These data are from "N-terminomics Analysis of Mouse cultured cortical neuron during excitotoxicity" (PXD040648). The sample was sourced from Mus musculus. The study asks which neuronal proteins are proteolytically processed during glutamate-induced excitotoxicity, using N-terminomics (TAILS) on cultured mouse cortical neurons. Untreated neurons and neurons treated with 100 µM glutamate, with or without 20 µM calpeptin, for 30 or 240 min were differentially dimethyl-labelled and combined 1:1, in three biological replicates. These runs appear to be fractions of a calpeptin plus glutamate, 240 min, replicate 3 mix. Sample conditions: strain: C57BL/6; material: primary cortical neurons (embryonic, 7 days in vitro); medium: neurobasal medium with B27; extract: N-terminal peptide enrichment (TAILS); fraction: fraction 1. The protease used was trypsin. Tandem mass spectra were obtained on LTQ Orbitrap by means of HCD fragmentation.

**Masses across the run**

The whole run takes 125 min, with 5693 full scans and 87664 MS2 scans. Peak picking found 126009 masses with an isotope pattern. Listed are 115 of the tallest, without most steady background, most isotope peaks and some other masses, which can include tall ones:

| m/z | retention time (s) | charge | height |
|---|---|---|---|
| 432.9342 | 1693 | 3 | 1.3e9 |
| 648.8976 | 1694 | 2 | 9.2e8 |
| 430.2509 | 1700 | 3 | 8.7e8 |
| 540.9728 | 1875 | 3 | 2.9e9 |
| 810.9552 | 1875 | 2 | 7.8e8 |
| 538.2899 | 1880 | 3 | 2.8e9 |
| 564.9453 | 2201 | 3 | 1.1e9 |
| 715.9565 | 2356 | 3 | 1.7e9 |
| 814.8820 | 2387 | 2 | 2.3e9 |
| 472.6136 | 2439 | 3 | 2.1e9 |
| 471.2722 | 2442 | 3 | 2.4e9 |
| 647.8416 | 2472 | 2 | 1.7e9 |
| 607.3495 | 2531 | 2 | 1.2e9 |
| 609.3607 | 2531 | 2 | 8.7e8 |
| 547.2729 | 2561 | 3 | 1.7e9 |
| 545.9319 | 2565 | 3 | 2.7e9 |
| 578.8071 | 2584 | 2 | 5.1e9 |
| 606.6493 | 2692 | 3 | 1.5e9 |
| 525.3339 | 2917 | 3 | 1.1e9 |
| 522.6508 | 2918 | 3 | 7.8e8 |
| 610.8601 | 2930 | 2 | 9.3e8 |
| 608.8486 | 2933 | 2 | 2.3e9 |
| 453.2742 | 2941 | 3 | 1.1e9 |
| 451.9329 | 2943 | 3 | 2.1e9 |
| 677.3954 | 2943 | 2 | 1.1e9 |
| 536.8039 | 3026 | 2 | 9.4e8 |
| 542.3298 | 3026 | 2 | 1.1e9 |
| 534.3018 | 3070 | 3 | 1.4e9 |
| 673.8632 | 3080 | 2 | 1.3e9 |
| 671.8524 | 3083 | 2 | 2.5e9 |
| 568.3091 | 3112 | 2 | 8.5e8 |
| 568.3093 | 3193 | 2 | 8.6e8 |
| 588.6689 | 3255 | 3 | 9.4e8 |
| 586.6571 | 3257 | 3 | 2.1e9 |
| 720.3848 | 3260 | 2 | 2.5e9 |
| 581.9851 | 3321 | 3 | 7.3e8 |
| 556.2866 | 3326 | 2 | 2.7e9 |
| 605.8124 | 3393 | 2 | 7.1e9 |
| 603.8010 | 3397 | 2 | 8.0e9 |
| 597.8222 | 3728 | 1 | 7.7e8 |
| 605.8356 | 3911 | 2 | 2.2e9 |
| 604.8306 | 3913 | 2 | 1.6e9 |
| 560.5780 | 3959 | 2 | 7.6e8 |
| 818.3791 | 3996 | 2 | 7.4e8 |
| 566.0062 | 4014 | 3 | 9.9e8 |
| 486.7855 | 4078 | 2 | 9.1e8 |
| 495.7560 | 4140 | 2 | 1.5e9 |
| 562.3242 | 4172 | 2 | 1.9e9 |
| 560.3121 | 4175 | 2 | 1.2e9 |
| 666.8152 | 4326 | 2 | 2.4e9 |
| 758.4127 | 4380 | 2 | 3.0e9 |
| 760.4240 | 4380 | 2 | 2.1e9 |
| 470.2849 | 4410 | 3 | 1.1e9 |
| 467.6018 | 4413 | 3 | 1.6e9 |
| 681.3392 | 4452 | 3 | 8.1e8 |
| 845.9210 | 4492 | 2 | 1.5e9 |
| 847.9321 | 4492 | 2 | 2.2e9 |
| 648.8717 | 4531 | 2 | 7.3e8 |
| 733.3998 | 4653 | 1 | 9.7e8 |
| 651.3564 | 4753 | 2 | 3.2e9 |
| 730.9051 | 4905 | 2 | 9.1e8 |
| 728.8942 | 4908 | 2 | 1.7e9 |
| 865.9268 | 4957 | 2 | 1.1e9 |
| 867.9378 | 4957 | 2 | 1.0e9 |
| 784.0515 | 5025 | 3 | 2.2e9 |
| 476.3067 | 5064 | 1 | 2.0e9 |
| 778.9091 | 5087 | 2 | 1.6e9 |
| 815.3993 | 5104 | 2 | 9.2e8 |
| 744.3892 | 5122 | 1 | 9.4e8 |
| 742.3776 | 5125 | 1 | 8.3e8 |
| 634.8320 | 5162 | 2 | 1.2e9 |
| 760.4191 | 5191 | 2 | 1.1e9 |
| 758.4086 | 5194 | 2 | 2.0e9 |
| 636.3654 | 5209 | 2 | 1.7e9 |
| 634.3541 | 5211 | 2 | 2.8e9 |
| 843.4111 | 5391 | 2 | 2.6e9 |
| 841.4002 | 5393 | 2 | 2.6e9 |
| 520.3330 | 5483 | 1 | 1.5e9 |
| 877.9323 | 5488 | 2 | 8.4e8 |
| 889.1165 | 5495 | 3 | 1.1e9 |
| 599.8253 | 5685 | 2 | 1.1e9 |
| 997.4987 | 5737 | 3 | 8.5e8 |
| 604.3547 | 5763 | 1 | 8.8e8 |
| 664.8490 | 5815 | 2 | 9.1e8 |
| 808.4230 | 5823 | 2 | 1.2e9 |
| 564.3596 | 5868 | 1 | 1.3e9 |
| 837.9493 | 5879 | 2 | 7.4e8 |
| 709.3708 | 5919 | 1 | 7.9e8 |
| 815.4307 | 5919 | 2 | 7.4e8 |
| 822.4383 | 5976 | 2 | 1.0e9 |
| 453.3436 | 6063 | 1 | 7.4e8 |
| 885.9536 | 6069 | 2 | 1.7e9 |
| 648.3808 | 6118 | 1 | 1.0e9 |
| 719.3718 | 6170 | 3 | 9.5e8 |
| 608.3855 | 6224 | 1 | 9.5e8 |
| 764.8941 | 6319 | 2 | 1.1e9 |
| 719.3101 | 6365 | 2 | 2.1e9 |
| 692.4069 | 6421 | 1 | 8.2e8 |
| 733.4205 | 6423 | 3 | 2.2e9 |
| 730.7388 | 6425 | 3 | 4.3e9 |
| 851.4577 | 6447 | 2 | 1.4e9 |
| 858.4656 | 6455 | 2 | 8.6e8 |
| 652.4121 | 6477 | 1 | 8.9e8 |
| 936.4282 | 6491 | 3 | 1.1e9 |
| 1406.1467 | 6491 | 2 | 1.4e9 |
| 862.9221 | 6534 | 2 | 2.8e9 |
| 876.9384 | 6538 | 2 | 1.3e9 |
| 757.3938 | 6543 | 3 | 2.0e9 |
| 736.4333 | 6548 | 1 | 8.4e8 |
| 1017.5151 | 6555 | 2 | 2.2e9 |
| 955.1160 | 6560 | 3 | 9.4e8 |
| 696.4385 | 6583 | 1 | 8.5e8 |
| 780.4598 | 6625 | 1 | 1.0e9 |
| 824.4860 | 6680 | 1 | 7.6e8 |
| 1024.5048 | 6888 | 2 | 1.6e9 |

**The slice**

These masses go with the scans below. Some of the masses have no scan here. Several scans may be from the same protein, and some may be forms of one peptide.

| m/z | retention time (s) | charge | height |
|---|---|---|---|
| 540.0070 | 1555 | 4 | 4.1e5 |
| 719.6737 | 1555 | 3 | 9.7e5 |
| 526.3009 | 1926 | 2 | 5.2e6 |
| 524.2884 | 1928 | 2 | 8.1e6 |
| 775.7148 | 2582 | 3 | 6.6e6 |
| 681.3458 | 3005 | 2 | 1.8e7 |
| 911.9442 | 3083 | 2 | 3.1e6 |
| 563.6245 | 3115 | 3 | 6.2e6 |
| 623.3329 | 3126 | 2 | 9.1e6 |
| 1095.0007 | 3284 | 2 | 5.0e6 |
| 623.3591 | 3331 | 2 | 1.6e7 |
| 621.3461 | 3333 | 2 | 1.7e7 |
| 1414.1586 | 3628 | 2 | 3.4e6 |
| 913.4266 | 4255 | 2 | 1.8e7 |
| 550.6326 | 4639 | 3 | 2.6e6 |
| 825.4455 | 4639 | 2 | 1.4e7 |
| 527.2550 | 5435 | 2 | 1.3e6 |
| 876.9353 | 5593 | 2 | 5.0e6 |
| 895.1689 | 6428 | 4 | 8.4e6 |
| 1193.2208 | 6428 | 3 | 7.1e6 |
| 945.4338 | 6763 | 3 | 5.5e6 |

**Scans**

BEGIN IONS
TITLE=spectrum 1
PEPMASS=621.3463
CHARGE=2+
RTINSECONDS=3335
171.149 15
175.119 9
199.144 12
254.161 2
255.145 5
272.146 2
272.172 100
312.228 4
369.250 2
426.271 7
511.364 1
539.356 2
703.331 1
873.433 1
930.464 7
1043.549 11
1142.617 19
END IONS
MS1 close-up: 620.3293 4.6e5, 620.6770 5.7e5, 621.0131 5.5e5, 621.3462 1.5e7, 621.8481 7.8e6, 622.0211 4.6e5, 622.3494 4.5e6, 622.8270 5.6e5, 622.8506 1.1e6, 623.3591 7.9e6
Leading candidate: [Dimethyl]-AVLGGLSQTDPR (high)
Fragment annotation: 272.172 (y2+) | 1142.617 (y11+) | 171.149 (a2+) | 199.144 (b2+) | 1043.549 (y10+) | 175.119 (y1+) | 930.464 (y9+) | 426.271 (b5+) | 255.145 (y2-NH3+) | 312.228 (b3+) | 254.161 (y2-H2O+) | 369.250 (b4+) | 539.356 (b6+) | 703.331 (y6+) | 511.364 (a6+)

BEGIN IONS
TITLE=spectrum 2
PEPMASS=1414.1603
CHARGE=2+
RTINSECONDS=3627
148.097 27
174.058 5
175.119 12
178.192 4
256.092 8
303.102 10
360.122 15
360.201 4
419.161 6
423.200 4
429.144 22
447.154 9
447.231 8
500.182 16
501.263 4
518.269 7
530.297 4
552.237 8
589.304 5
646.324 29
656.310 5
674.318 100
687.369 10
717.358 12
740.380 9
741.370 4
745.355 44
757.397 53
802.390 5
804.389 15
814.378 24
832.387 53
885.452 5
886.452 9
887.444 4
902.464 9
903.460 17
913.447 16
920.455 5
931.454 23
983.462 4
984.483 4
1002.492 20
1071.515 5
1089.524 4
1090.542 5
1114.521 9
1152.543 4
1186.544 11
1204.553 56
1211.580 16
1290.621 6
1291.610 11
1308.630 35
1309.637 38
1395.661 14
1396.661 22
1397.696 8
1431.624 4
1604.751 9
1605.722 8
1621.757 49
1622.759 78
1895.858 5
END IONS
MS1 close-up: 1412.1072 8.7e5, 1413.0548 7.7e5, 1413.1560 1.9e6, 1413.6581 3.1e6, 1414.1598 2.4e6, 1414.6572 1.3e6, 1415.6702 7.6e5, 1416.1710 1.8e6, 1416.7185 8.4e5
Leading candidate: [Dimethyl]-M[Oxidation]EGSAK[Dimethyl]ASVASDPESPPGGNEPAAASGQR (low)
Fragment annotation: 1622.759 (y17+ isotope) | 757.397 (y8+) | 1621.757 (y17+) | 1309.637 (y14+ isotope) | 1308.630 (y14+) | 1396.661 (y15+ isotope) | 1211.580 (y13+) | 1395.661 (y15+) | 175.119 (y1+) | 1291.610 (y14-NH3+) | 1114.521 (y12+) | 447.231 (y4+) | 518.269 (y5+) | 1290.621 (y14-H2O+) | 589.304 (y6+) | 360.201 (y3+) | 983.462 (y10-NH3+) | 423.200 (internal-PPGGN)

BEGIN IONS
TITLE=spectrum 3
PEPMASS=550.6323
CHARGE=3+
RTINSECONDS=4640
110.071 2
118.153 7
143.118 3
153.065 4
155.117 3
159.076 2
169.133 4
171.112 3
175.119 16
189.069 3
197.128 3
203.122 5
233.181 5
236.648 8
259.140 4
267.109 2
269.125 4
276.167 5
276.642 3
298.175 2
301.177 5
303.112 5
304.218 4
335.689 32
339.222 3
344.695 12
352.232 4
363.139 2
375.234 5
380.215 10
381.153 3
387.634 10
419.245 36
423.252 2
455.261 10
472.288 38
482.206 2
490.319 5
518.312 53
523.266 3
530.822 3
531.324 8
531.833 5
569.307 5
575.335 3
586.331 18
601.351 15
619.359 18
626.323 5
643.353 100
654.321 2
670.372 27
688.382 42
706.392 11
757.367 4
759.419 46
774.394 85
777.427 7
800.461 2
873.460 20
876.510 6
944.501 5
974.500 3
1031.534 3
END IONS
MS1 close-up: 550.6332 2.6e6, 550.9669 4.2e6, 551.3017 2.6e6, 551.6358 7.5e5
Leading candidate: [Dimethyl:2H(4)]-VTADVTSAVMGNPVTR (high)
Fragment annotation: 643.353 (y6+) | 774.394 (y7+) | 518.312 (b5+) | 759.419 (b8-H2O+) | 688.382 (b7-H2O+) | 472.288 (y4+) | 419.245 (b4+) | 873.460 (y8+) | 586.331 (y5+) | 619.359 (b6+) | 175.119 (y1+) | 601.351 (b6-H2O+) | 706.392 (b7+) | 455.261 (y4-NH3+) | 236.648 (y4++) | 777.427 (b8+) | 303.112 (internal-MGN) | 944.501 (y9+) | 626.323 (y6-NH3+) | 569.307 (y5-NH3+) | 276.167 (y2+) | 375.234 (y3+) | 233.181 (b2+) | 490.319 (a5+) | 757.367 (y7-NH3+) | 169.133 (internal-PV-CO) | 259.140 (y2-NH3+) | 269.125 (internal-GNP) | 304.218 (b3+) | 197.128 (internal-PV) | 189.069 (internal-MG) | 1031.534 (y10+) | 143.118 (internal-AV-CO) | 171.112 (internal-AV) | 298.175 (internal-PVT) | 159.076 (internal-SA)

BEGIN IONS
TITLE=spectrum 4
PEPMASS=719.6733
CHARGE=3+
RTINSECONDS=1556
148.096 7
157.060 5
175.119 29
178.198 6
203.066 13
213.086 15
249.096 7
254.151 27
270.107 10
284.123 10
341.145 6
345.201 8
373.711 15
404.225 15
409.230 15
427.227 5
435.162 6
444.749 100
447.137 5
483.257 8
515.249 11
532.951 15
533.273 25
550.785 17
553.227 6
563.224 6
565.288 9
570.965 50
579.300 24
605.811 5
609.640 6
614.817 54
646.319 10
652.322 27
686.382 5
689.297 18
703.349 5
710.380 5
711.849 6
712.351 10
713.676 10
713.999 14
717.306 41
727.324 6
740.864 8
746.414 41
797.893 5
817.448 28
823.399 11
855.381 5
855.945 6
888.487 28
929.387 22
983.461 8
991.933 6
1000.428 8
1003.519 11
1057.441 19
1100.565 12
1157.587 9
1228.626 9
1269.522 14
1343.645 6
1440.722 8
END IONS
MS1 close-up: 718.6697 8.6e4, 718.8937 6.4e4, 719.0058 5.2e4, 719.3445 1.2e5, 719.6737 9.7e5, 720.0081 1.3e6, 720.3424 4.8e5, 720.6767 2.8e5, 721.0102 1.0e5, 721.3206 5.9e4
Leading candidate: SDEDNK[Dimethyl]PDAGPDAAGK[Dimethyl]ESAAR (high)
Fragment annotation: 444.749 (y9++) | 614.817 (y13++) | 717.306 (b6+) | 746.414 (y7+) | 175.119 (y1+) | 817.448 (y8+) | 888.487 (y9+) | 652.322 (y19+++) | 533.273 (y5+) | 579.300 (y12++) | 929.387 (b8+) | 1057.441 (b10+) | 550.785 (y11++) | 373.711 (y7++) | 213.086 (internal-PD) | 404.225 (y4+) | 409.230 (y8++) | 1269.522 (b12+) | 713.999 (precursor-NH3+++) | 203.066 (b2+) | 1100.565 (y11+) | 1003.519 (y10+) | 515.249 (y5-H2O+) | 713.676 (precursor-H2O+++) | 712.351 (y15-NH3++) | 270.107 (internal-GPD) | 284.123 (internal-PDA) | 1228.626 (y13+) | 1157.587 (y12+) | 1440.722 (y15+) | 483.257 (internal-DNK[Dimethyl]P) | 345.201 (y6++) | 1000.428 (b9+) | 855.945 (y17++) | 341.145 (internal-PDAG) | 1343.645 (y14+) | 711.849 (y15-H2O++) | 553.227 (internal-PDAGPD) | 447.137 (b4+) | 605.811 (y13-H2O++)

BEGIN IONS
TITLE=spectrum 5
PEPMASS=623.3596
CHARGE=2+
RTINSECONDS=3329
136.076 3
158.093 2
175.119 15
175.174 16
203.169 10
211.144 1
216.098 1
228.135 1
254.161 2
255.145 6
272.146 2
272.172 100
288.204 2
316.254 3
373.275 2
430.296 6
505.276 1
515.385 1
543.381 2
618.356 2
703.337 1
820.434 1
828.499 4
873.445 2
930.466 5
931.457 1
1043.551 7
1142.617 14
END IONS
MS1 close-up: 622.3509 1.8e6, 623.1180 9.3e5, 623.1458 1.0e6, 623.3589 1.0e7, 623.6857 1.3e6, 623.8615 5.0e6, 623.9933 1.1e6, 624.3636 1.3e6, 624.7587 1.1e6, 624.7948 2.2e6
Against scan 1, this peptide measures about 4.03 Da heavier. Shared peaks include that scan's y1+, y2+, y6+, y9+, y10+ and y11+. Shifted by that mass: scan 1's b2+ to 203.169, b3+ to 316.254, b4+ to 373.275, b5+ to 430.296, b6+ to 543.381.
Leading candidate: [Dimethyl:2H(4)]-AVLGGLSQTDPR (high)
Fragment annotation: 272.172 (y2+) | 175.174 (a2+) | 175.119 (y1+) | 1142.617 (y11+) | 203.169 (b2+) | 1043.551 (y10+) | 430.296 (b5+) | 255.145 (y2-NH3+) | 930.466 (y9+) | 316.254 (b3+) | 254.161 (y2-H2O+) | 373.275 (b4+) | 873.445 (y8+) | 543.381 (b6+) | 158.093 (y1-NH3+) | 703.337 (y6+) | 216.098 (internal-SQ) | 228.135 (internal-LGG) | 515.385 (a6+)

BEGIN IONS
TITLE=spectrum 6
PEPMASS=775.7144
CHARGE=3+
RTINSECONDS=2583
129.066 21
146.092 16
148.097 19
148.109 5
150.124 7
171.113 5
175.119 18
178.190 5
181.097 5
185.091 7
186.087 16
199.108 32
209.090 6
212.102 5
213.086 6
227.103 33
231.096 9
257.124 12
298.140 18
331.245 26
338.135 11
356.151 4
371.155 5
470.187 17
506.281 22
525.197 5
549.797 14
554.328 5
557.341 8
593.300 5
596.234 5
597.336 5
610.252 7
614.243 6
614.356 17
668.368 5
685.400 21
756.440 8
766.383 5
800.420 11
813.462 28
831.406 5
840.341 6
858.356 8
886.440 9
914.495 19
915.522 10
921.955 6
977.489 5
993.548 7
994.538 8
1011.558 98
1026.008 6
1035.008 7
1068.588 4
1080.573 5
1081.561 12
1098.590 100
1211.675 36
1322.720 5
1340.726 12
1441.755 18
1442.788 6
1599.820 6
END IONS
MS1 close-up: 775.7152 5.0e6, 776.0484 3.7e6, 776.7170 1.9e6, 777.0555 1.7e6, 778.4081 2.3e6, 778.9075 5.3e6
Leading candidate: AGQPEAGDGTTEISPTGAAGPEK[Dimethyl]R (high)
Fragment annotation: 1098.590 (y11+) | 1011.558 (y10+) | 1211.675 (y12+) | 227.103 (internal-PE) | 199.108 (internal-PT) | 813.462 (y8+) | 331.245 (y2+) | 506.281 (y10++) | 685.400 (y6+) | 129.066 (b2+) | 914.495 (y9+) | 298.140 (internal-PEA) | 175.119 (y1+) | 1441.755 (y14+) | 614.356 (y5+) | 470.187 (internal-PEAGD) | 186.087 (internal-GQ) | 549.797 (y11++) | 1081.561 (y11-NH3+) | 1340.726 (y13+) | 257.124 (b3+) | 800.420 (y16++) | 231.096 (internal-TE) | 886.440 (y18++) | 557.341 (y4+) | 994.538 (y10-NH3+) | 756.440 (y7+) | 993.548 (y10-H2O+) | 1035.008 (y21++) | 185.091 (internal-SP) | 209.090 (internal-PE-H2O) | 921.955 (y19++) | 1599.820 (y16+) | 213.086 (internal-TE-H2O) | 1026.008 (y21-H2O++) | 181.097 (internal-PT-H2O) | 668.368 (y6-NH3+) | 1080.573 (y11-H2O+) | 1322.720 (y13-H2O+) | 977.489 (y20-H2O++) | 597.336 (y5-NH3+) | 171.113 (internal-PT-CO)

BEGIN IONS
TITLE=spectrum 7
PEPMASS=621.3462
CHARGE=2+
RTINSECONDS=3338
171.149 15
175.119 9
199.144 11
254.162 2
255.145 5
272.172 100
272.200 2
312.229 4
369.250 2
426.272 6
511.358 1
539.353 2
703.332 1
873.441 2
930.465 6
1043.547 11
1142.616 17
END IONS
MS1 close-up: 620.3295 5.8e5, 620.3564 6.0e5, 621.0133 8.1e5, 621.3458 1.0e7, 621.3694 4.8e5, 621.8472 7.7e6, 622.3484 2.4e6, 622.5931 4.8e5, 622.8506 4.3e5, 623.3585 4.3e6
Same precursor as scan 1 and at about the same time. The peaks in common include scan 1's b5+, b6+, y1+, y2+, y6+, y9+, y10+ and y11+.
Leading candidate: [Dimethyl]-AVLGGLSQTDPR (high)
Fragment annotation: 272.172 (y2+) | 1142.616 (y11+) | 171.149 (a2+) | 199.144 (b2+) | 1043.547 (y10+) | 175.119 (y1+) | 426.272 (b5+) | 930.465 (y9+) | 255.145 (y2-NH3+) | 312.229 (b3+) | 369.250 (b4+) | 254.162 (y2-H2O+) | 539.353 (b6+) | 873.441 (y8+) | 703.332 (y6+) | 511.358 (a6+)

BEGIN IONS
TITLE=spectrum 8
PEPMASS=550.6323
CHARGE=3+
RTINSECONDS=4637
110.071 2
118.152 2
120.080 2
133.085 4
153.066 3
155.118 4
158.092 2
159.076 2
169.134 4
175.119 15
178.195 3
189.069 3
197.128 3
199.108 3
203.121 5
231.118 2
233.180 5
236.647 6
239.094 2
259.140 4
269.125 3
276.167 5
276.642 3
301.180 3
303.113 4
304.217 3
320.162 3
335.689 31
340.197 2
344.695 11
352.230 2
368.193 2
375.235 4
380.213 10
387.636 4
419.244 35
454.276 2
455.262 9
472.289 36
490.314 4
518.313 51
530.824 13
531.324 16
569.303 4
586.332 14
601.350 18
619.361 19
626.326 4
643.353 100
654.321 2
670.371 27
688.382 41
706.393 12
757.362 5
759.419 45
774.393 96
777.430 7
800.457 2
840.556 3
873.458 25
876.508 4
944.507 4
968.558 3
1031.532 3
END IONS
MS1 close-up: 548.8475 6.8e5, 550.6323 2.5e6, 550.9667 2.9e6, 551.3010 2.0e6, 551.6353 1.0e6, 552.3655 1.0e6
The same precursor as scan 3 and at about the same time. The peaks in common include that scan's y4+, y4++, y5+, y6+, y7+, y8+, y9+ and y10+.
Leading candidate: [Dimethyl:2H(4)]-VTADVTSAVMGNPVTR (high)
Fragment annotation: 643.353 (y6+) | 774.393 (y7+) | 518.313 (b5+) | 759.419 (b8-H2O+) | 688.382 (b7-H2O+) | 472.289 (y4+) | 419.244 (b4+) | 873.458 (y8+) | 619.361 (b6+) | 601.350 (b6-H2O+) | 175.119 (y1+) | 586.332 (y5+) | 706.393 (b7+) | 455.262 (y4-NH3+) | 777.430 (b8+) | 236.647 (y4++) | 233.180 (b2+) | 276.167 (y2+) | 757.362 (y7-NH3+) | 203.121 (internal-VM-CO) | 569.303 (y5-NH3+) | 169.134 (internal-PV-CO) | 303.113 (internal-MGN) | 259.140 (y2-NH3+) | 944.507 (y9+) | 626.326 (y6-NH3+) | 375.235 (y3+) | 1031.532 (y10+) | 197.128 (internal-PV) | 304.217 (b3+) | 189.069 (internal-MG) | 269.125 (internal-GNP) | 159.076 (internal-SA) | 158.092 (y1-NH3+) | 454.276 (y4-H2O+) | 368.193 (internal-GNPV) | 231.118 (internal-VM)

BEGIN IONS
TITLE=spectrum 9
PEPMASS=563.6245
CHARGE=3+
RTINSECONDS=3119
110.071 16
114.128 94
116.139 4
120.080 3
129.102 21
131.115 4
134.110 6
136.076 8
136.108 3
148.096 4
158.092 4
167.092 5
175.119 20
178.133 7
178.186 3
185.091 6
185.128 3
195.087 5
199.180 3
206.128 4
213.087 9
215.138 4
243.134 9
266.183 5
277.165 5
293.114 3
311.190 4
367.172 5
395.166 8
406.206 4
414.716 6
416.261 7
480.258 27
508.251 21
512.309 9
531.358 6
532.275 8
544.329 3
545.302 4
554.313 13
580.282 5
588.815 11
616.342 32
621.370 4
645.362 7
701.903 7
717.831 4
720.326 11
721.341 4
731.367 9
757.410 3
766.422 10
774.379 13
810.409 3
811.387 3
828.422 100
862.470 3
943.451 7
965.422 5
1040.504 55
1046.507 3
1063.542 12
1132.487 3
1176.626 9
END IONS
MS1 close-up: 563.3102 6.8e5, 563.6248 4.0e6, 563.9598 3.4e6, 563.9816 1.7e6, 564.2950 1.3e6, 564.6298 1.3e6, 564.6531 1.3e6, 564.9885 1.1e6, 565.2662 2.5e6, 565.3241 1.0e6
Leading candidate: [Dimethyl]-LLAEGHPDPDAELQR (high)
Fragment annotation: 828.422 (y7+) | 114.128 (a1+) | 1040.504 (y9+) | 616.342 (y5+) | 175.119 (y1+) | 110.071 (H immonium) | 774.379 (y14++) | 731.367 (y6+) | 243.134 (internal-EL) | 213.087 (internal-PD) | 512.309 (b5+) | 395.166 (internal-AEGH) | 416.261 (y3+) | 943.451 (y8+) | 414.716 (y7++) | 185.091 (internal-PD-CO) | 167.092 (internal-GH-CO) | 195.087 (internal-GH) | 580.282 (y10-H2O++) | 215.138 (internal-EL-CO) | 545.302 (y4+) | 717.831 (y13++) | 406.206 (y7-NH3++) | 158.092 (y1-NH3+) | 811.387 (y7-NH3+) | 810.409 (y7-H2O+) | 185.128 (internal-LA)

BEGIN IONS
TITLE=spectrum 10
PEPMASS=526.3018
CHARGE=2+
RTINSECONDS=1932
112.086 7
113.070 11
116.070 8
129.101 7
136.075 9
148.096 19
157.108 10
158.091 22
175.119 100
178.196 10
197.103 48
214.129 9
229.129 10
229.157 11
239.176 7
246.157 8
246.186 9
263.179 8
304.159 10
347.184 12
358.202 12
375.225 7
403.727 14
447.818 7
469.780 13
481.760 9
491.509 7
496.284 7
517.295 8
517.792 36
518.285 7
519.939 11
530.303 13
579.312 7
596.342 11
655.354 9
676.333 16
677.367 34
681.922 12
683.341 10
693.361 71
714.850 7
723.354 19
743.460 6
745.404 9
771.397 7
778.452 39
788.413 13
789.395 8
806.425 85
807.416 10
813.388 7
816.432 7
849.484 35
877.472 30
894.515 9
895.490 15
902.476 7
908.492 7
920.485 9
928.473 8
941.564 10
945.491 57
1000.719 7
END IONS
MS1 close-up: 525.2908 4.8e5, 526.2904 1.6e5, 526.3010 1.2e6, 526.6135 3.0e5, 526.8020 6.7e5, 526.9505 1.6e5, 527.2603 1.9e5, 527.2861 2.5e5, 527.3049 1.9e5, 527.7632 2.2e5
Leading candidate: [Dimethyl:2H(4)]-GREFGNLAR (high)
Fragment annotation: 175.119 (y1+) | 806.425 (y7+) | 693.361 (b6+) | 945.491 (y8-NH3+) | 517.792 (precursor-NH3++) | 849.484 (a8+) | 677.367 (y6+) | 877.472 (b8+) | 158.091 (y1-NH3+) | 676.333 (b6-NH3+) | 403.727 (b7++) | 788.413 (y7-H2O+) | 530.303 (y5+) | 358.202 (b3-NH3+) | 347.184 (b6++) | 229.157 (b2-NH3+) | 157.108 (y1-H2O+) | 229.129 (y2-NH3+) | 246.186 (b2+) | 481.760 (y8++) | 517.295 (precursor-H2O++) | 789.395 (y7-NH3+) | 246.157 (y2+) | 579.312 (b5+) | 375.225 (b3+) | 112.086 (R-NH3 immonium)

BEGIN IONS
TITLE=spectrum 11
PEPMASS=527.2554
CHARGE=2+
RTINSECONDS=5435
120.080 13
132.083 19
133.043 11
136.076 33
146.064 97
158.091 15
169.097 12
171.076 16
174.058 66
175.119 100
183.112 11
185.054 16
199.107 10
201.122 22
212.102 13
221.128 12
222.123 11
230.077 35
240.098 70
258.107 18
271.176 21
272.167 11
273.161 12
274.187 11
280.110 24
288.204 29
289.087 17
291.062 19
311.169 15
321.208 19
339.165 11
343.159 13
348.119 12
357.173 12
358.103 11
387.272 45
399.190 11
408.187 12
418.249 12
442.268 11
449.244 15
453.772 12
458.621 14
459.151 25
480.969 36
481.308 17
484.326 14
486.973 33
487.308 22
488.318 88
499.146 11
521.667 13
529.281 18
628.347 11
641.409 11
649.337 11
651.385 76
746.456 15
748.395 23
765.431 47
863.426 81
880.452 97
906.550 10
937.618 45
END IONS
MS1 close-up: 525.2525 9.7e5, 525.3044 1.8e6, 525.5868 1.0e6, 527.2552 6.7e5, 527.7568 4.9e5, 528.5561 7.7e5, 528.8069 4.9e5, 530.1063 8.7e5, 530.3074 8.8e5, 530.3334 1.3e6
Leading candidate: [Acetyl]-MDNYTVLR (very high)
Fragment annotation: 175.119 (y1+) | 880.452 (y7+) | 146.064 (a1+) | 488.318 (y4+) | 863.426 (y7-NH3+) | 651.385 (y5+) | 174.058 (b1+) | 765.431 (y6+) | 387.272 (y3+) | 230.077 (internal-DN) | 136.076 (Y immonium) | 288.204 (y2+) | 748.395 (y6-NH3+) | 201.122 (internal-TV) | 271.176 (y2-NH3+) | 289.087 (b2+) | 158.091 (y1-NH3+) | 183.112 (internal-TV-H2O)

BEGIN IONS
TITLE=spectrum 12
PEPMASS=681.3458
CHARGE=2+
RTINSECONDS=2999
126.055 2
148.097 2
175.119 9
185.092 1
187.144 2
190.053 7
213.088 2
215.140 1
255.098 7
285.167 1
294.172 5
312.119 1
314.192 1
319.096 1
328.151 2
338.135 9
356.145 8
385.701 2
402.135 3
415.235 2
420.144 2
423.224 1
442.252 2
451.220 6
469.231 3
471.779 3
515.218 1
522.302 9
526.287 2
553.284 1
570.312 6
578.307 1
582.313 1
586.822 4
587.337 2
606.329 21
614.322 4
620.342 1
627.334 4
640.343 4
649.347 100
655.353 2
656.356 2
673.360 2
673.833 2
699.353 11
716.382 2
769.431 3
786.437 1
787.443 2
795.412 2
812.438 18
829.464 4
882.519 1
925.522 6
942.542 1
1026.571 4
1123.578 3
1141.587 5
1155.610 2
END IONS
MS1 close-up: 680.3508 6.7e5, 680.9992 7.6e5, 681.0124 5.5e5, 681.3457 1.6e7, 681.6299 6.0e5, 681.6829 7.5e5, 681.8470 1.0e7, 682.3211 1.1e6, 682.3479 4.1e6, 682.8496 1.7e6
Leading candidate: [Acetyl]-M[Oxidation]ETILEQQRR (very high)
Fragment annotation: 649.347 (precursor-CH4SO++) | 812.438 (y6-NH3+) | 699.353 (y5-NH3+) | 175.119 (y1+) | 522.302 (y8++) | 356.145 (b3-CH4SO+) | 190.053 (b1+) | 255.098 (b2-CH4SO+) | 925.522 (y7-NH3+) | 570.312 (y4-NH3+) | 1026.571 (y8-NH3+) | 586.822 (y9++) | 829.464 (y6+) | 471.779 (y7++) | 469.231 (b4-CH4SO+) | 1123.578 (b9-CH4SO+) | 402.135 (b3-H2O+) | 587.337 (y4+) | 442.252 (y3-NH3+) | 415.235 (y6++) | 420.144 (b3+) | 1155.610 (y9-NH3+) | 716.382 (y5+) | 578.307 (y9-NH3++) | 319.096 (b2+) | 515.218 (b4-H2O+) | 314.192 (y2-NH3+) | 582.313 (b5-CH4SO+) | 942.542 (y7+)

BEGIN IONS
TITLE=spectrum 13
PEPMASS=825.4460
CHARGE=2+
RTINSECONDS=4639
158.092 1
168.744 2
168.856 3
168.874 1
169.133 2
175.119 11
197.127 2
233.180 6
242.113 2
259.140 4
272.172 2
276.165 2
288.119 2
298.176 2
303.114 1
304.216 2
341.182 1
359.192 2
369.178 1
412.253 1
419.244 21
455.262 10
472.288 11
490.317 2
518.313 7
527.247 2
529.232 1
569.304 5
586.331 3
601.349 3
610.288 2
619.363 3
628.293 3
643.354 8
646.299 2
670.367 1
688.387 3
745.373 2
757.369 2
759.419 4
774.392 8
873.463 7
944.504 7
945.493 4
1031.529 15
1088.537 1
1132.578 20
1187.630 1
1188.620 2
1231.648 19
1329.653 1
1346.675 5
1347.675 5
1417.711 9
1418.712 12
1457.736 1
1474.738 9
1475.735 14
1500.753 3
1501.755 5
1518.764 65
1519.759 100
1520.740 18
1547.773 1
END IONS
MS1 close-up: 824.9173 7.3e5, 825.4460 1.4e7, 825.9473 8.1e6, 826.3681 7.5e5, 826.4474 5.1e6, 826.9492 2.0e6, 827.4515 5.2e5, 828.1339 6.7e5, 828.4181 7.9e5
Same neutral mass as scan 3, at another charge and at about the same time. Recurring here: scan 3's y2+, y4+, y5+, y6+, y7+, y8+, y9+ and y10+.
Leading candidate: [Dimethyl:2H(4)]-VTADVTSAVMGNPVTR (high)
Fragment annotation: 1519.759 (y15+ isotope) | 1518.764 (y15+) | 419.244 (b4+) | 1132.578 (y11+) | 1231.648 (y12+) | 1031.529 (y10+) | 1418.712 (y14+ isotope) | 175.119 (y1+) | 472.288 (y4+) | 455.262 (y4-NH3+) | 1417.711 (y14+) | 643.354 (y6+) | 774.392 (y7+) | 518.313 (b5+) | 944.504 (y9+) | 873.463 (y8+) | 233.180 (b2+) | 1347.675 (y13+ isotope) | 1501.755 (y15-H2O+ isotope) | 1346.675 (y13+) | 569.304 (y5-NH3+) | 759.419 (b8-H2O+) | 259.140 (y2-NH3+) | 688.387 (b7-H2O+) | 1500.753 (y15-H2O+) | 619.363 (b6+) | 601.349 (b6-H2O+) | 586.331 (y5+) | 359.192 (internal-VTSA) | 304.216 (b3+) | 298.176 (internal-PVT) | 169.133 (internal-PV-CO) | 197.127 (internal-PV) | 276.165 (y2+) | 490.317 (a5+) | 288.119 (internal-TAD) | 757.369 (y7-NH3+) | 158.092 (y1-NH3+) | 1329.653 (y13-NH3+) | 303.114 (internal-MGN)

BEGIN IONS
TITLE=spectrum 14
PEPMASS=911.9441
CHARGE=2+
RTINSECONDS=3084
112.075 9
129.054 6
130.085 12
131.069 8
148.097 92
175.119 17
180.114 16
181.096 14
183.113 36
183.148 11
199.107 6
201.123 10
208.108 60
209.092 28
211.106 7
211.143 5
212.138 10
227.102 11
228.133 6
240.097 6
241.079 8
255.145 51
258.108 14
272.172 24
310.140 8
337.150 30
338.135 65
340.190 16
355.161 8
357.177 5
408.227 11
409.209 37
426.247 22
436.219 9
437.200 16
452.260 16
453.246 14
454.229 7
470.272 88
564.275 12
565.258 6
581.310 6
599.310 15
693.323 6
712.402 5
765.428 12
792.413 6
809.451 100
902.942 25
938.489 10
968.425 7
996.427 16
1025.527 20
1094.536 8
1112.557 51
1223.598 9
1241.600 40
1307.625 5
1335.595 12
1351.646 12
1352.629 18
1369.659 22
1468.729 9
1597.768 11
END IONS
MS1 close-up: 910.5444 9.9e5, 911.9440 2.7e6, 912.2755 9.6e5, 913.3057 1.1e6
Leading candidate: QPEVQESSEPIEPTPR (very high)
Fragment annotation: 809.451 (y7+) | 470.272 (y4+) | 338.135 (b3-NH3+) | 208.108 (b2-H2O+) | 1112.557 (y10+) | 255.145 (y2-NH3+) | 1241.600 (y11+) | 337.150 (b3-H2O+) | 209.092 (b2-NH3+) | 902.942 (precursor-H2O++) | 272.172 (y2+) | 1369.659 (y12+) | 1025.527 (y9+) | 1352.629 (y12-NH3+) | 175.119 (y1+) | 452.260 (y4-H2O+) | 437.200 (b4-NH3+) | 996.427 (b9-H2O+) | 599.310 (y5+) | 181.096 (internal-PT-H2O) | 258.108 (internal-QE) | 453.246 (y4-NH3+) | 564.275 (b5-H2O+) | 1351.646 (y12-H2O+) | 1335.595 (b12-H2O+) | 183.148 (internal-PI-CO) | 1597.768 (y14+) | 227.102 (internal-PE) | 938.489 (y8+) | 1223.598 (y11-H2O+) | 1468.729 (y13+) | 436.219 (b4-H2O+) | 355.161 (b3+) | 454.229 (b4+) | 199.107 (internal-PT) | 240.097 (internal-QE-H2O) | 693.323 (b6-H2O+) | 228.133 (internal-VQ) | 565.258 (b5-NH3+) | 581.310 (y5-H2O+) | 211.143 (internal-PI) | 357.177 (internal-EVQ) | 712.402 (y6+)

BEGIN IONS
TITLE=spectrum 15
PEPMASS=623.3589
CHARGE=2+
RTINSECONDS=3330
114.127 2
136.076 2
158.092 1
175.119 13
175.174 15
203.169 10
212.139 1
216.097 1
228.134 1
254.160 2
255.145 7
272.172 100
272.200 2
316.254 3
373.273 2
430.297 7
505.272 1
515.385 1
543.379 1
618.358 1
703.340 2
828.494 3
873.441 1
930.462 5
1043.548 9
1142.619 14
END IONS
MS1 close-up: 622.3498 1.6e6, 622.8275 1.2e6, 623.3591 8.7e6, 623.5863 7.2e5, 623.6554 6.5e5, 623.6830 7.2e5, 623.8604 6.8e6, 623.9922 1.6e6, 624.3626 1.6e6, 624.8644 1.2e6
The same precursor as scan 5 and at about the same time. Shared peaks include that scan's b6+, y1+, y2+, y6+, y8+, y9+, y10+ and y11+.
Leading candidate: [Dimethyl:2H(4)]-AVLGGLSQTDPR (high)
Fragment annotation: 272.172 (y2+) | 175.174 (a2+) | 1142.619 (y11+) | 175.119 (y1+) | 203.169 (b2+) | 1043.548 (y10+) | 255.145 (y2-NH3+) | 430.297 (b5+) | 930.462 (y9+) | 316.254 (b3+) | 254.160 (y2-H2O+) | 373.273 (b4+) | 703.340 (y6+) | 873.441 (y8+) | 158.092 (y1-NH3+) | 216.097 (internal-SQ) | 228.134 (internal-LGG) | 515.385 (a6+) | 543.379 (b6+)

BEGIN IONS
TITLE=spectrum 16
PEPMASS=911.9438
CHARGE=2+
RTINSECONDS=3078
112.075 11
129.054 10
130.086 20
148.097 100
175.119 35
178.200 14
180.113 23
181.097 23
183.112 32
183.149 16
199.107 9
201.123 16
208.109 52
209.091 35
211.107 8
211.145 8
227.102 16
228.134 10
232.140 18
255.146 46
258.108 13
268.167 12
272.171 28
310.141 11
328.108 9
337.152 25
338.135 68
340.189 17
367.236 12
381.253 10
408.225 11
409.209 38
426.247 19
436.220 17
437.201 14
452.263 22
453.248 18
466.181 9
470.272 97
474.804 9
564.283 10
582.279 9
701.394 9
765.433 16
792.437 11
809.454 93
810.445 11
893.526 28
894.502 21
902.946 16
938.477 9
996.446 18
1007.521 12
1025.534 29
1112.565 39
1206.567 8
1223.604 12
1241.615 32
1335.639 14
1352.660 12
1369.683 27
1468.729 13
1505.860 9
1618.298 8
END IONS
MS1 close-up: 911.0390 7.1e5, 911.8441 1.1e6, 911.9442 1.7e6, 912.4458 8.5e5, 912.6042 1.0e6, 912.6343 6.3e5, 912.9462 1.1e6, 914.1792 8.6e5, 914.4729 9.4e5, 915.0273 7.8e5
The same precursor as scan 14 and at about the same time. The peaks in common include scan 14's y4+, y7+, y8+, y9+, y10+, y11+, y12+ and y13+.
Leading candidate: QPEVQESSEPIEPTPR (very high)
Fragment annotation: 470.272 (y4+) | 809.454 (y7+) | 338.135 (b3-NH3+) | 208.109 (b2-H2O+) | 255.146 (y2-NH3+) | 1112.565 (y10+) | 175.119 (y1+) | 209.091 (b2-NH3+) | 1241.615 (y11+) | 1025.534 (y9+) | 272.171 (y2+) | 1369.683 (y12+) | 337.152 (b3-H2O+) | 181.097 (internal-PT-H2O) | 452.263 (y4-H2O+) | 996.446 (b9-H2O+) | 453.248 (y4-NH3+) | 340.189 (internal-EPI) | 436.220 (b4-H2O+) | 227.102 (internal-PE) | 183.149 (internal-PI-CO) | 902.946 (precursor-H2O++) | 437.201 (b4-NH3+) | 258.108 (internal-QE) | 1468.729 (y13+) | 1223.604 (y11-H2O+) | 1007.521 (y9-H2O+) | 792.437 (y7-NH3+) | 564.283 (b5-H2O+) | 228.134 (internal-VQ) | 199.107 (internal-PT) | 938.477 (y8+) | 582.279 (b5+) | 211.145 (internal-PI) | 1206.567 (b11-H2O+)

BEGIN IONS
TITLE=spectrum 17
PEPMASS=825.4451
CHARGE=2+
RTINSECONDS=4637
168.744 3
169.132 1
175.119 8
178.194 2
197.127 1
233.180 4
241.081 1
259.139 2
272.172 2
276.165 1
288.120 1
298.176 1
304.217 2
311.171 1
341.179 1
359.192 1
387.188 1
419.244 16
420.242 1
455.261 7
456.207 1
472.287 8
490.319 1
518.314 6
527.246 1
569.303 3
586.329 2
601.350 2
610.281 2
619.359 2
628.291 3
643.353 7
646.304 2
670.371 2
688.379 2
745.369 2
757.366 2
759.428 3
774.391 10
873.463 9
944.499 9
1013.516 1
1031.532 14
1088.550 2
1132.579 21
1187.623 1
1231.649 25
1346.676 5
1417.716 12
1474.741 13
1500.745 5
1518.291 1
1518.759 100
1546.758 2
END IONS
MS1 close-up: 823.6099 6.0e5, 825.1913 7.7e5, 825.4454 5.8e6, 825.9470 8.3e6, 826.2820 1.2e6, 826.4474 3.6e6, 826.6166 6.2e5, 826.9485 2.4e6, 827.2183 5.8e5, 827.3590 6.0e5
The same neutral mass as scan 3, at another charge and at about the same time. The peaks in common include scan 3's y2+, y4+, y5+, y6+, y7+, y8+, y9+ and y10+.
Leading candidate: [Dimethyl:2H(4)]-VTADVTSAVMGNPVTR (high)
Fragment annotation: 1518.759 (y15+) | 1231.649 (y12+) | 1132.579 (y11+) | 419.244 (b4+) | 1031.532 (y10+) | 1417.716 (y14+) | 774.391 (y7+) | 944.499 (y9+) | 873.463 (y8+) | 472.287 (y4+) | 175.119 (y1+) | 455.261 (y4-NH3+) | 643.353 (y6+) | 518.314 (b5+) | 1346.676 (y13+) | 1500.745 (y15-H2O+) | 233.180 (b2+) | 569.303 (y5-NH3+) | 688.379 (b7-H2O+) | 259.139 (y2-NH3+) | 619.359 (b6+) | 601.350 (b6-H2O+) | 304.217 (b3+) | 586.329 (y5+) | 757.366 (y7-NH3+) | 276.165 (y2+) | 288.120 (internal-TAD) | 169.132 (internal-PV-CO) | 298.176 (internal-PVT) | 311.171 (internal-NPV) | 490.319 (a5+) | 197.127 (internal-PV) | 359.192 (internal-VTSA) | 387.188 (internal-TADV) | 1013.516 (y10-H2O+)

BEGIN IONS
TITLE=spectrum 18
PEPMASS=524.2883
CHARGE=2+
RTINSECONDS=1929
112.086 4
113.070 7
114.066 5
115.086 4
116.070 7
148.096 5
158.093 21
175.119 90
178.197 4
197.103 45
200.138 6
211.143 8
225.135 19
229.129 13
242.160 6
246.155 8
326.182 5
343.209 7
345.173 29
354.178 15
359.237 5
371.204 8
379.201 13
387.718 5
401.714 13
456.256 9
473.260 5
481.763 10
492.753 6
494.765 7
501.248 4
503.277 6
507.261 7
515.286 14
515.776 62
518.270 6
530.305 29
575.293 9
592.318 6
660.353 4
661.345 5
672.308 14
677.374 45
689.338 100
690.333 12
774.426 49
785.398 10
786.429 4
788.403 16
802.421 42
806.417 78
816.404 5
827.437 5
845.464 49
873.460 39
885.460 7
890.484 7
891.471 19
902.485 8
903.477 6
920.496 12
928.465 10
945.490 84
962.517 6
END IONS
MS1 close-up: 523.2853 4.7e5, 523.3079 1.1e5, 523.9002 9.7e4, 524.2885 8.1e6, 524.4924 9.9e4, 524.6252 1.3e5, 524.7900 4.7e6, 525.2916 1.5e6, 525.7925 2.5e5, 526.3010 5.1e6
Relative to scan 10, the neutral mass is about 4.03 Da lighter. Recurring here: that scan's y1+, y2+, y5+, y6+, y7+ and y8++. Shifted by that mass, divided by the ion's charge: scan 10's b2+ to 242.160, b3+ to 371.204, b5+ to 575.293, b6+ to 689.338, b6++ to 345.173.
Leading candidate: [Dimethyl]-GREFGNLAR (high)
Fragment annotation: 689.338 (b6+) | 175.119 (y1+) | 945.490 (y8-NH3+) | 806.417 (y7+) | 515.776 (precursor-NH3++) | 774.426 (a7+) | 845.464 (a8+) | 677.374 (y6+) | 802.421 (b7+) | 873.460 (b8+) | 345.173 (b6++) | 530.305 (y5+) | 158.093 (y1-NH3+) | 225.135 (b2-NH3+) | 788.403 (y7-H2O+) | 354.178 (b3-NH3+) | 672.308 (b6-NH3+) | 515.286 (precursor-H2O++) | 229.129 (y2-NH3+) | 401.714 (b7++) | 785.398 (b7-NH3+) | 481.763 (y8++) | 456.256 (y4-NH3+) | 575.293 (b5+) | 371.204 (b3+) | 246.155 (y2+) | 343.209 (a3+) | 962.517 (y8+) | 242.160 (b2+) | 518.270 (b4+) | 359.237 (y3+) | 661.345 (a6+) | 501.248 (b4-NH3+) | 660.353 (y6-NH3+) | 112.086 (R-NH3 immonium)

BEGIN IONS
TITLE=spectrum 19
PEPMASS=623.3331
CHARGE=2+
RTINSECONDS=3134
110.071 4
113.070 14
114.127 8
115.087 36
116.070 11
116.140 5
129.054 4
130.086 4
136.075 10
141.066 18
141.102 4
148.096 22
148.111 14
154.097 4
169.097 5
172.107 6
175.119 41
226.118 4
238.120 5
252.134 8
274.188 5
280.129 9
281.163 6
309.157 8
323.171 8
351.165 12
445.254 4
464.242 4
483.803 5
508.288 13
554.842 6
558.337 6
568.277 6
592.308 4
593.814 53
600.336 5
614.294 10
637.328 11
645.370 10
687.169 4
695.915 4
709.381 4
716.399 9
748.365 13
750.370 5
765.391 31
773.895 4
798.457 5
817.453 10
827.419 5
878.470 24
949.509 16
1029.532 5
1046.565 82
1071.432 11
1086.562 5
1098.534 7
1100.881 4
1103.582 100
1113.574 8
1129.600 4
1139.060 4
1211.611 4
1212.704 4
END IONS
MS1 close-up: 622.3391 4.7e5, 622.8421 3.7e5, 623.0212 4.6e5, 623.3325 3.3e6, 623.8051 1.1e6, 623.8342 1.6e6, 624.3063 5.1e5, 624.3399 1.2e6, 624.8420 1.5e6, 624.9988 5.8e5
Leading candidate: [Dimethyl]-NGPALQEAYVR (high)
Fragment annotation: 1103.582 (y10+) | 1046.565 (y9+) | 175.119 (y1+) | 115.087 (a1+) | 765.391 (y6+) | 878.470 (y7+) | 949.509 (y8+) | 508.288 (y4+) | 748.365 (y6-NH3+) | 351.165 (b4-NH3+) | 637.328 (y5+) | 136.075 (Y immonium) | 280.129 (b3-NH3+) | 172.107 (a2+) | 1086.562 (y10-NH3+) | 1029.532 (y9-NH3+) | 169.097 (internal-PA) | 274.188 (y2+) | 592.308 (b6-NH3+) | 226.118 (internal-GPA) | 141.102 (internal-PA-CO)

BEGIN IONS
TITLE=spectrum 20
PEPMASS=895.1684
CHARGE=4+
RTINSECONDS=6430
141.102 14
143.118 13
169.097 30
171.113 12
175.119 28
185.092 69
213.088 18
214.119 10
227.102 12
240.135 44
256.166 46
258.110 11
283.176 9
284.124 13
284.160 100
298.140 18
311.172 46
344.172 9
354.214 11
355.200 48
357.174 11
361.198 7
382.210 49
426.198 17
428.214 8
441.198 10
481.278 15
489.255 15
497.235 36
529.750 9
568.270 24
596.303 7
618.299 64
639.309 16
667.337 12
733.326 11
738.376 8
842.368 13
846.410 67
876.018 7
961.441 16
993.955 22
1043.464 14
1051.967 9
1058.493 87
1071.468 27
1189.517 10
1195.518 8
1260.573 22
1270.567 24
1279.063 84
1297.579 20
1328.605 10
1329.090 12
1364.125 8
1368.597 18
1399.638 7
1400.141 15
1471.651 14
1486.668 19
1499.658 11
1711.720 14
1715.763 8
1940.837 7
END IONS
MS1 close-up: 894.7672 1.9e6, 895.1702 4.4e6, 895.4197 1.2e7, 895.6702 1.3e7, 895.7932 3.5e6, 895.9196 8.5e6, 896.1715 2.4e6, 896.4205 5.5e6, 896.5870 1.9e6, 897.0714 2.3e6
Leading candidate: [Acetyl]-AAVAADPAAAAVPASAEDRDTQPEAMPDLDEQWR (very high)
Fragment annotation: 284.160 (b3+) | 1058.493 (y8+) | 1279.063 (y22++) | 185.092 (b2+) | 846.410 (y6+) | 618.299 (y4+) | 382.210 (internal-PAAAA) | 355.200 (b4+) | 256.166 (a3+) | 311.172 (internal-PAAA) | 240.135 (internal-PAA) | 169.097 (internal-PA) | 175.119 (y1+) | 1270.567 (y22-NH3++) | 993.955 (y16++) | 1260.573 (y10+) | 1486.668 (y12+) | 298.140 (internal-PEA) | 213.088 (internal-DP) | 426.198 (internal-QPEA) | 961.441 (y7+) | 1400.141 (y25++ isotope) | 481.278 (internal-PAAAAV) | 489.255 (y3+) | 141.102 (internal-PA-CO) | 143.118 (internal-AV-CO) | 284.124 (internal-ADP) | 171.113 (internal-AV) | 227.102 (internal-PE) | 258.110 (internal-EQ) | 357.174 (internal-VAAD) | 733.326 (y5+) | 214.119 (internal-AAA) | 441.198 (internal-PDLD) | 1328.605 (y23++) | 1189.517 (y9+) | 529.750 (y8++) | 344.172 (y2-NH3+) | 1364.125 (y24++) | 1715.763 (y14+) | 1399.638 (y25++) | 361.198 (y2+)

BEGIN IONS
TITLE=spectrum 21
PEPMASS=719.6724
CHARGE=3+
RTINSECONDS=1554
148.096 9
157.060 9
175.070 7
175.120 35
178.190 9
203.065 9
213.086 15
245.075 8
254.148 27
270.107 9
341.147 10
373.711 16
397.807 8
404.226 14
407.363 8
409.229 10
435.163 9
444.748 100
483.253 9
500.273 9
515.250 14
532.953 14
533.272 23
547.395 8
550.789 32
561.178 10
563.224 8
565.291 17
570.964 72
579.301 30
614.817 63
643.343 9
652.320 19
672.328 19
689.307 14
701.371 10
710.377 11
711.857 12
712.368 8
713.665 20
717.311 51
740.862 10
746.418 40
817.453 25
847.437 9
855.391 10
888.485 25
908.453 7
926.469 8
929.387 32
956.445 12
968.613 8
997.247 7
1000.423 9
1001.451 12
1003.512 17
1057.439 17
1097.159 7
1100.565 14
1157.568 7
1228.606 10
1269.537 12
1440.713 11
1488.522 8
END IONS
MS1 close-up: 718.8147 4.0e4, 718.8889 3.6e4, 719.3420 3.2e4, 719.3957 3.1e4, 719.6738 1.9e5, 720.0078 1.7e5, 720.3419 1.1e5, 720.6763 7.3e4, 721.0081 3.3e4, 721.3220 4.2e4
Same precursor as scan 4 and at about the same time. Shared peaks include that scan's y11+, y11++, y12+, y12++, y13+, y13++, y15+ and y19+++.
Leading candidate: SDEDNK[Dimethyl]PDAGPDAAGK[Dimethyl]ESAAR (high)
Fragment annotation: 444.748 (y9++) | 614.817 (y13++) | 717.311 (b6+) | 746.418 (y7+) | 175.120 (y1+) | 929.387 (b8+) | 550.789 (y11++) | 579.301 (y12++) | 817.453 (y8+) | 888.485 (y9+) | 533.272 (y5+) | 713.665 (precursor-H2O+++) | 652.320 (y19+++) | 672.328 (y14++) | 1057.439 (b10+) | 1003.512 (y10+) | 373.711 (y7++) | 213.086 (internal-PD) | 404.226 (y4+) | 515.250 (y5-H2O+) | 689.307 (a6+) | 1100.565 (y11+) | 711.857 (y15-H2O++) | 1269.537 (b12+) | 956.445 (b19++) | 1440.713 (y15+) | 1228.606 (y13+) | 409.229 (y8++) | 341.147 (internal-PDAG) | 561.178 (b5+) | 847.437 (y17-NH3++) | 1000.423 (b9+) | 203.065 (b2+) | 270.107 (internal-GPD) | 483.253 (internal-DNK[Dimethyl]P) | 245.075 (internal-DE) | 175.070 (a2+) | 1157.568 (y12+)

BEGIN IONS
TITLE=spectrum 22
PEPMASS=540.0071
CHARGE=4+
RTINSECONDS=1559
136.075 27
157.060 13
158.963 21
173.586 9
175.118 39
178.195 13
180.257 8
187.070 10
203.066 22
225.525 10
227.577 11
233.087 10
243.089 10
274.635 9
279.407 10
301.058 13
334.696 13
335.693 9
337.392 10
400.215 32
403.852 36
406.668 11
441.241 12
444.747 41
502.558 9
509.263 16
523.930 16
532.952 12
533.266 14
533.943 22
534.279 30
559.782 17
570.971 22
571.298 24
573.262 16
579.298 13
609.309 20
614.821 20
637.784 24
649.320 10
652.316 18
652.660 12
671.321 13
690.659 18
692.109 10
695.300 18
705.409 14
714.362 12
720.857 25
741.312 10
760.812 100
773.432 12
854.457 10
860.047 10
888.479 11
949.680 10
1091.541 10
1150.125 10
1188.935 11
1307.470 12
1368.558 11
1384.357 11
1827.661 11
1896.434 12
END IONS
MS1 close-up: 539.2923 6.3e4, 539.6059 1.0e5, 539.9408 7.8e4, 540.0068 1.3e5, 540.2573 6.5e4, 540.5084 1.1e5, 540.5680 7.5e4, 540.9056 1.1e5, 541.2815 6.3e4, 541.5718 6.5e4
The same neutral mass as scan 4, in a different charge state and at about the same time. Recurring here: scan 4's b2+, y1+, y5+, y9+, y9++, y12++, y13++ and y19+++.
Leading candidate: SDEDNK[Dimethyl]PDAGPDAAGK[Dimethyl]ESAAR (high)
Fragment annotation: 444.747 (y9++) | 175.118 (y1+) | 720.857 (y15++) | 203.066 (b2+) | 570.971 (y17+++) | 609.309 (y18+++) | 614.821 (y13++) | 652.316 (y19+++) | 690.659 (y20+++) | 533.266 (y5+) | 579.298 (y12++) | 532.952 (y16+++) | 888.479 (y9+)

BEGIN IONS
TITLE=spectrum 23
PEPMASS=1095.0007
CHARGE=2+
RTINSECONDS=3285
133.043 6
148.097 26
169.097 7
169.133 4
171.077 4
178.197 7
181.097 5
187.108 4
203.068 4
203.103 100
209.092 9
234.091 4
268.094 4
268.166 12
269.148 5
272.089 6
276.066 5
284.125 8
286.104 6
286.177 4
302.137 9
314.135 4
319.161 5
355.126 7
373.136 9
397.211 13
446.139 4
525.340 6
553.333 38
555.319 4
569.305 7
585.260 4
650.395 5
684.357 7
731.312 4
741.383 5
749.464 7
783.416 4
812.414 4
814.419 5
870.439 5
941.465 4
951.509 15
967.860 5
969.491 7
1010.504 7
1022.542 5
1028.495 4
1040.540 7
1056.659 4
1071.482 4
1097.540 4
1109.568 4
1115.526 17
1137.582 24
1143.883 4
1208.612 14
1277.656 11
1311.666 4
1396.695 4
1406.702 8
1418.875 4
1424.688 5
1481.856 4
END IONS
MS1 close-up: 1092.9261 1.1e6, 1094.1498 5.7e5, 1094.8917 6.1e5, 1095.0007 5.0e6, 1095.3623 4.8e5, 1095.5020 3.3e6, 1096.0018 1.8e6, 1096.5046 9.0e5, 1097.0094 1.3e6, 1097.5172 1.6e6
Leading candidate: VSDC[Carbamidomethyl]TPAVEK[Dimethyl]PVSDADASEPS (very low)
Fragment annotation: 203.103 (y2+) | 553.333 (internal-PAVEK[Dimethyl]) | 1115.526 (b10+) | 397.211 (internal-PAVE) | 268.166 (internal-PAV) | 302.137 (b3+) | 373.136 (internal-DADA) | 284.125 (b3-H2O+) | 169.097 (b2-H2O+) | 133.043 (C(cam) immonium) | 731.312 (b7+) | 1311.666 (b12+) | 1097.540 (b10-H2O+) | 187.108 (b2+) | 314.135 (y3-H2O+)

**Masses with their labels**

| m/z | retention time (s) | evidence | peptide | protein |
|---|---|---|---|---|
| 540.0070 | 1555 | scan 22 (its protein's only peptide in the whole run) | SDEDNK[Dimethyl]PDAGPDAAGK[Dimethyl]ESAAR | Akap12 (rests on one peptide) |
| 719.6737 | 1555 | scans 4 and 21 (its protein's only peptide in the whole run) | SDEDNK[Dimethyl]PDAGPDAAGK[Dimethyl]ESAAR | Akap12 (rests on one peptide) |
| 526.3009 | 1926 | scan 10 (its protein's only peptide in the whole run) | [Dimethyl:2H(4)]-GREFGNLAR | Uqcrq (rests on one peptide) |
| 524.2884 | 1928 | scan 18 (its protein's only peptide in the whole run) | [Dimethyl]-GREFGNLAR | Uqcrq (rests on one peptide) |
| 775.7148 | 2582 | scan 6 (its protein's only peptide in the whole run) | AGQPEAGDGTTEISPTGAAGPEK[Dimethyl]R | Nop53 (rests on one peptide) |
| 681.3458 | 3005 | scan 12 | [Acetyl]-M[Oxidation]ETILEQQRR | Sf3a3 |
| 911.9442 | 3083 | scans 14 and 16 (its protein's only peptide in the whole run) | QPEVQESSEPIEPTPR | Afap1l2 (rests on one peptide) |
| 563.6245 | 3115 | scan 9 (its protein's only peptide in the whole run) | [Dimethyl]-LLAEGHPDPDAELQR | Rbm25 (rests on one peptide) |
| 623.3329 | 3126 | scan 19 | [Dimethyl]-NGPALQEAYVR | Dbnl |
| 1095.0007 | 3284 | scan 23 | VSDC[Carbamidomethyl]TPAVEK[Dimethyl]PVSDADASEPS (only a guess) | Gorasp2, if the peptide is right |
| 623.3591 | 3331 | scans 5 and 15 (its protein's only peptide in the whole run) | [Dimethyl:2H(4)]-AVLGGLSQTDPR | Pptc7 (rests on one peptide) |
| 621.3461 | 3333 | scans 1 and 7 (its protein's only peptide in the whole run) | [Dimethyl]-AVLGGLSQTDPR | Pptc7 (rests on one peptide) |
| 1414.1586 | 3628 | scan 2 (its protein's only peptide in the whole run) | [Dimethyl]-M[Oxidation]EGSAK[Dimethyl]ASVASDPESPPGGNEPAAASGQR (only a guess) | Rnmt, if the peptide is right (rests on one peptide) |
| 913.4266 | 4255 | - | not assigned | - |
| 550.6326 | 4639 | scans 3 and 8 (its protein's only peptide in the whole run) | [Dimethyl:2H(4)]-VTADVTSAVMGNPVTR | Scyl2 (rests on one peptide) |
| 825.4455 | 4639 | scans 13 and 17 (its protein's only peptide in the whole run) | [Dimethyl:2H(4)]-VTADVTSAVMGNPVTR | Scyl2 (rests on one peptide) |
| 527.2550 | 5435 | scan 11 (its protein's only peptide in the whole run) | [Acetyl]-MDNYTVLR | Nek3 (rests on one peptide) |
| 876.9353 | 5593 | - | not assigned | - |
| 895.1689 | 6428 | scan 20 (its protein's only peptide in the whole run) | [Acetyl]-AAVAADPAAAAVPASAEDRDTQPEAMPDLDEQWR | Usp11 (rests on one peptide) |
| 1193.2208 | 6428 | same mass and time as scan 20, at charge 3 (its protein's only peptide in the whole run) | [Acetyl]-AAVAADPAAAAVPASAEDRDTQPEAMPDLDEQWR | Usp11 (rests on one peptide) |
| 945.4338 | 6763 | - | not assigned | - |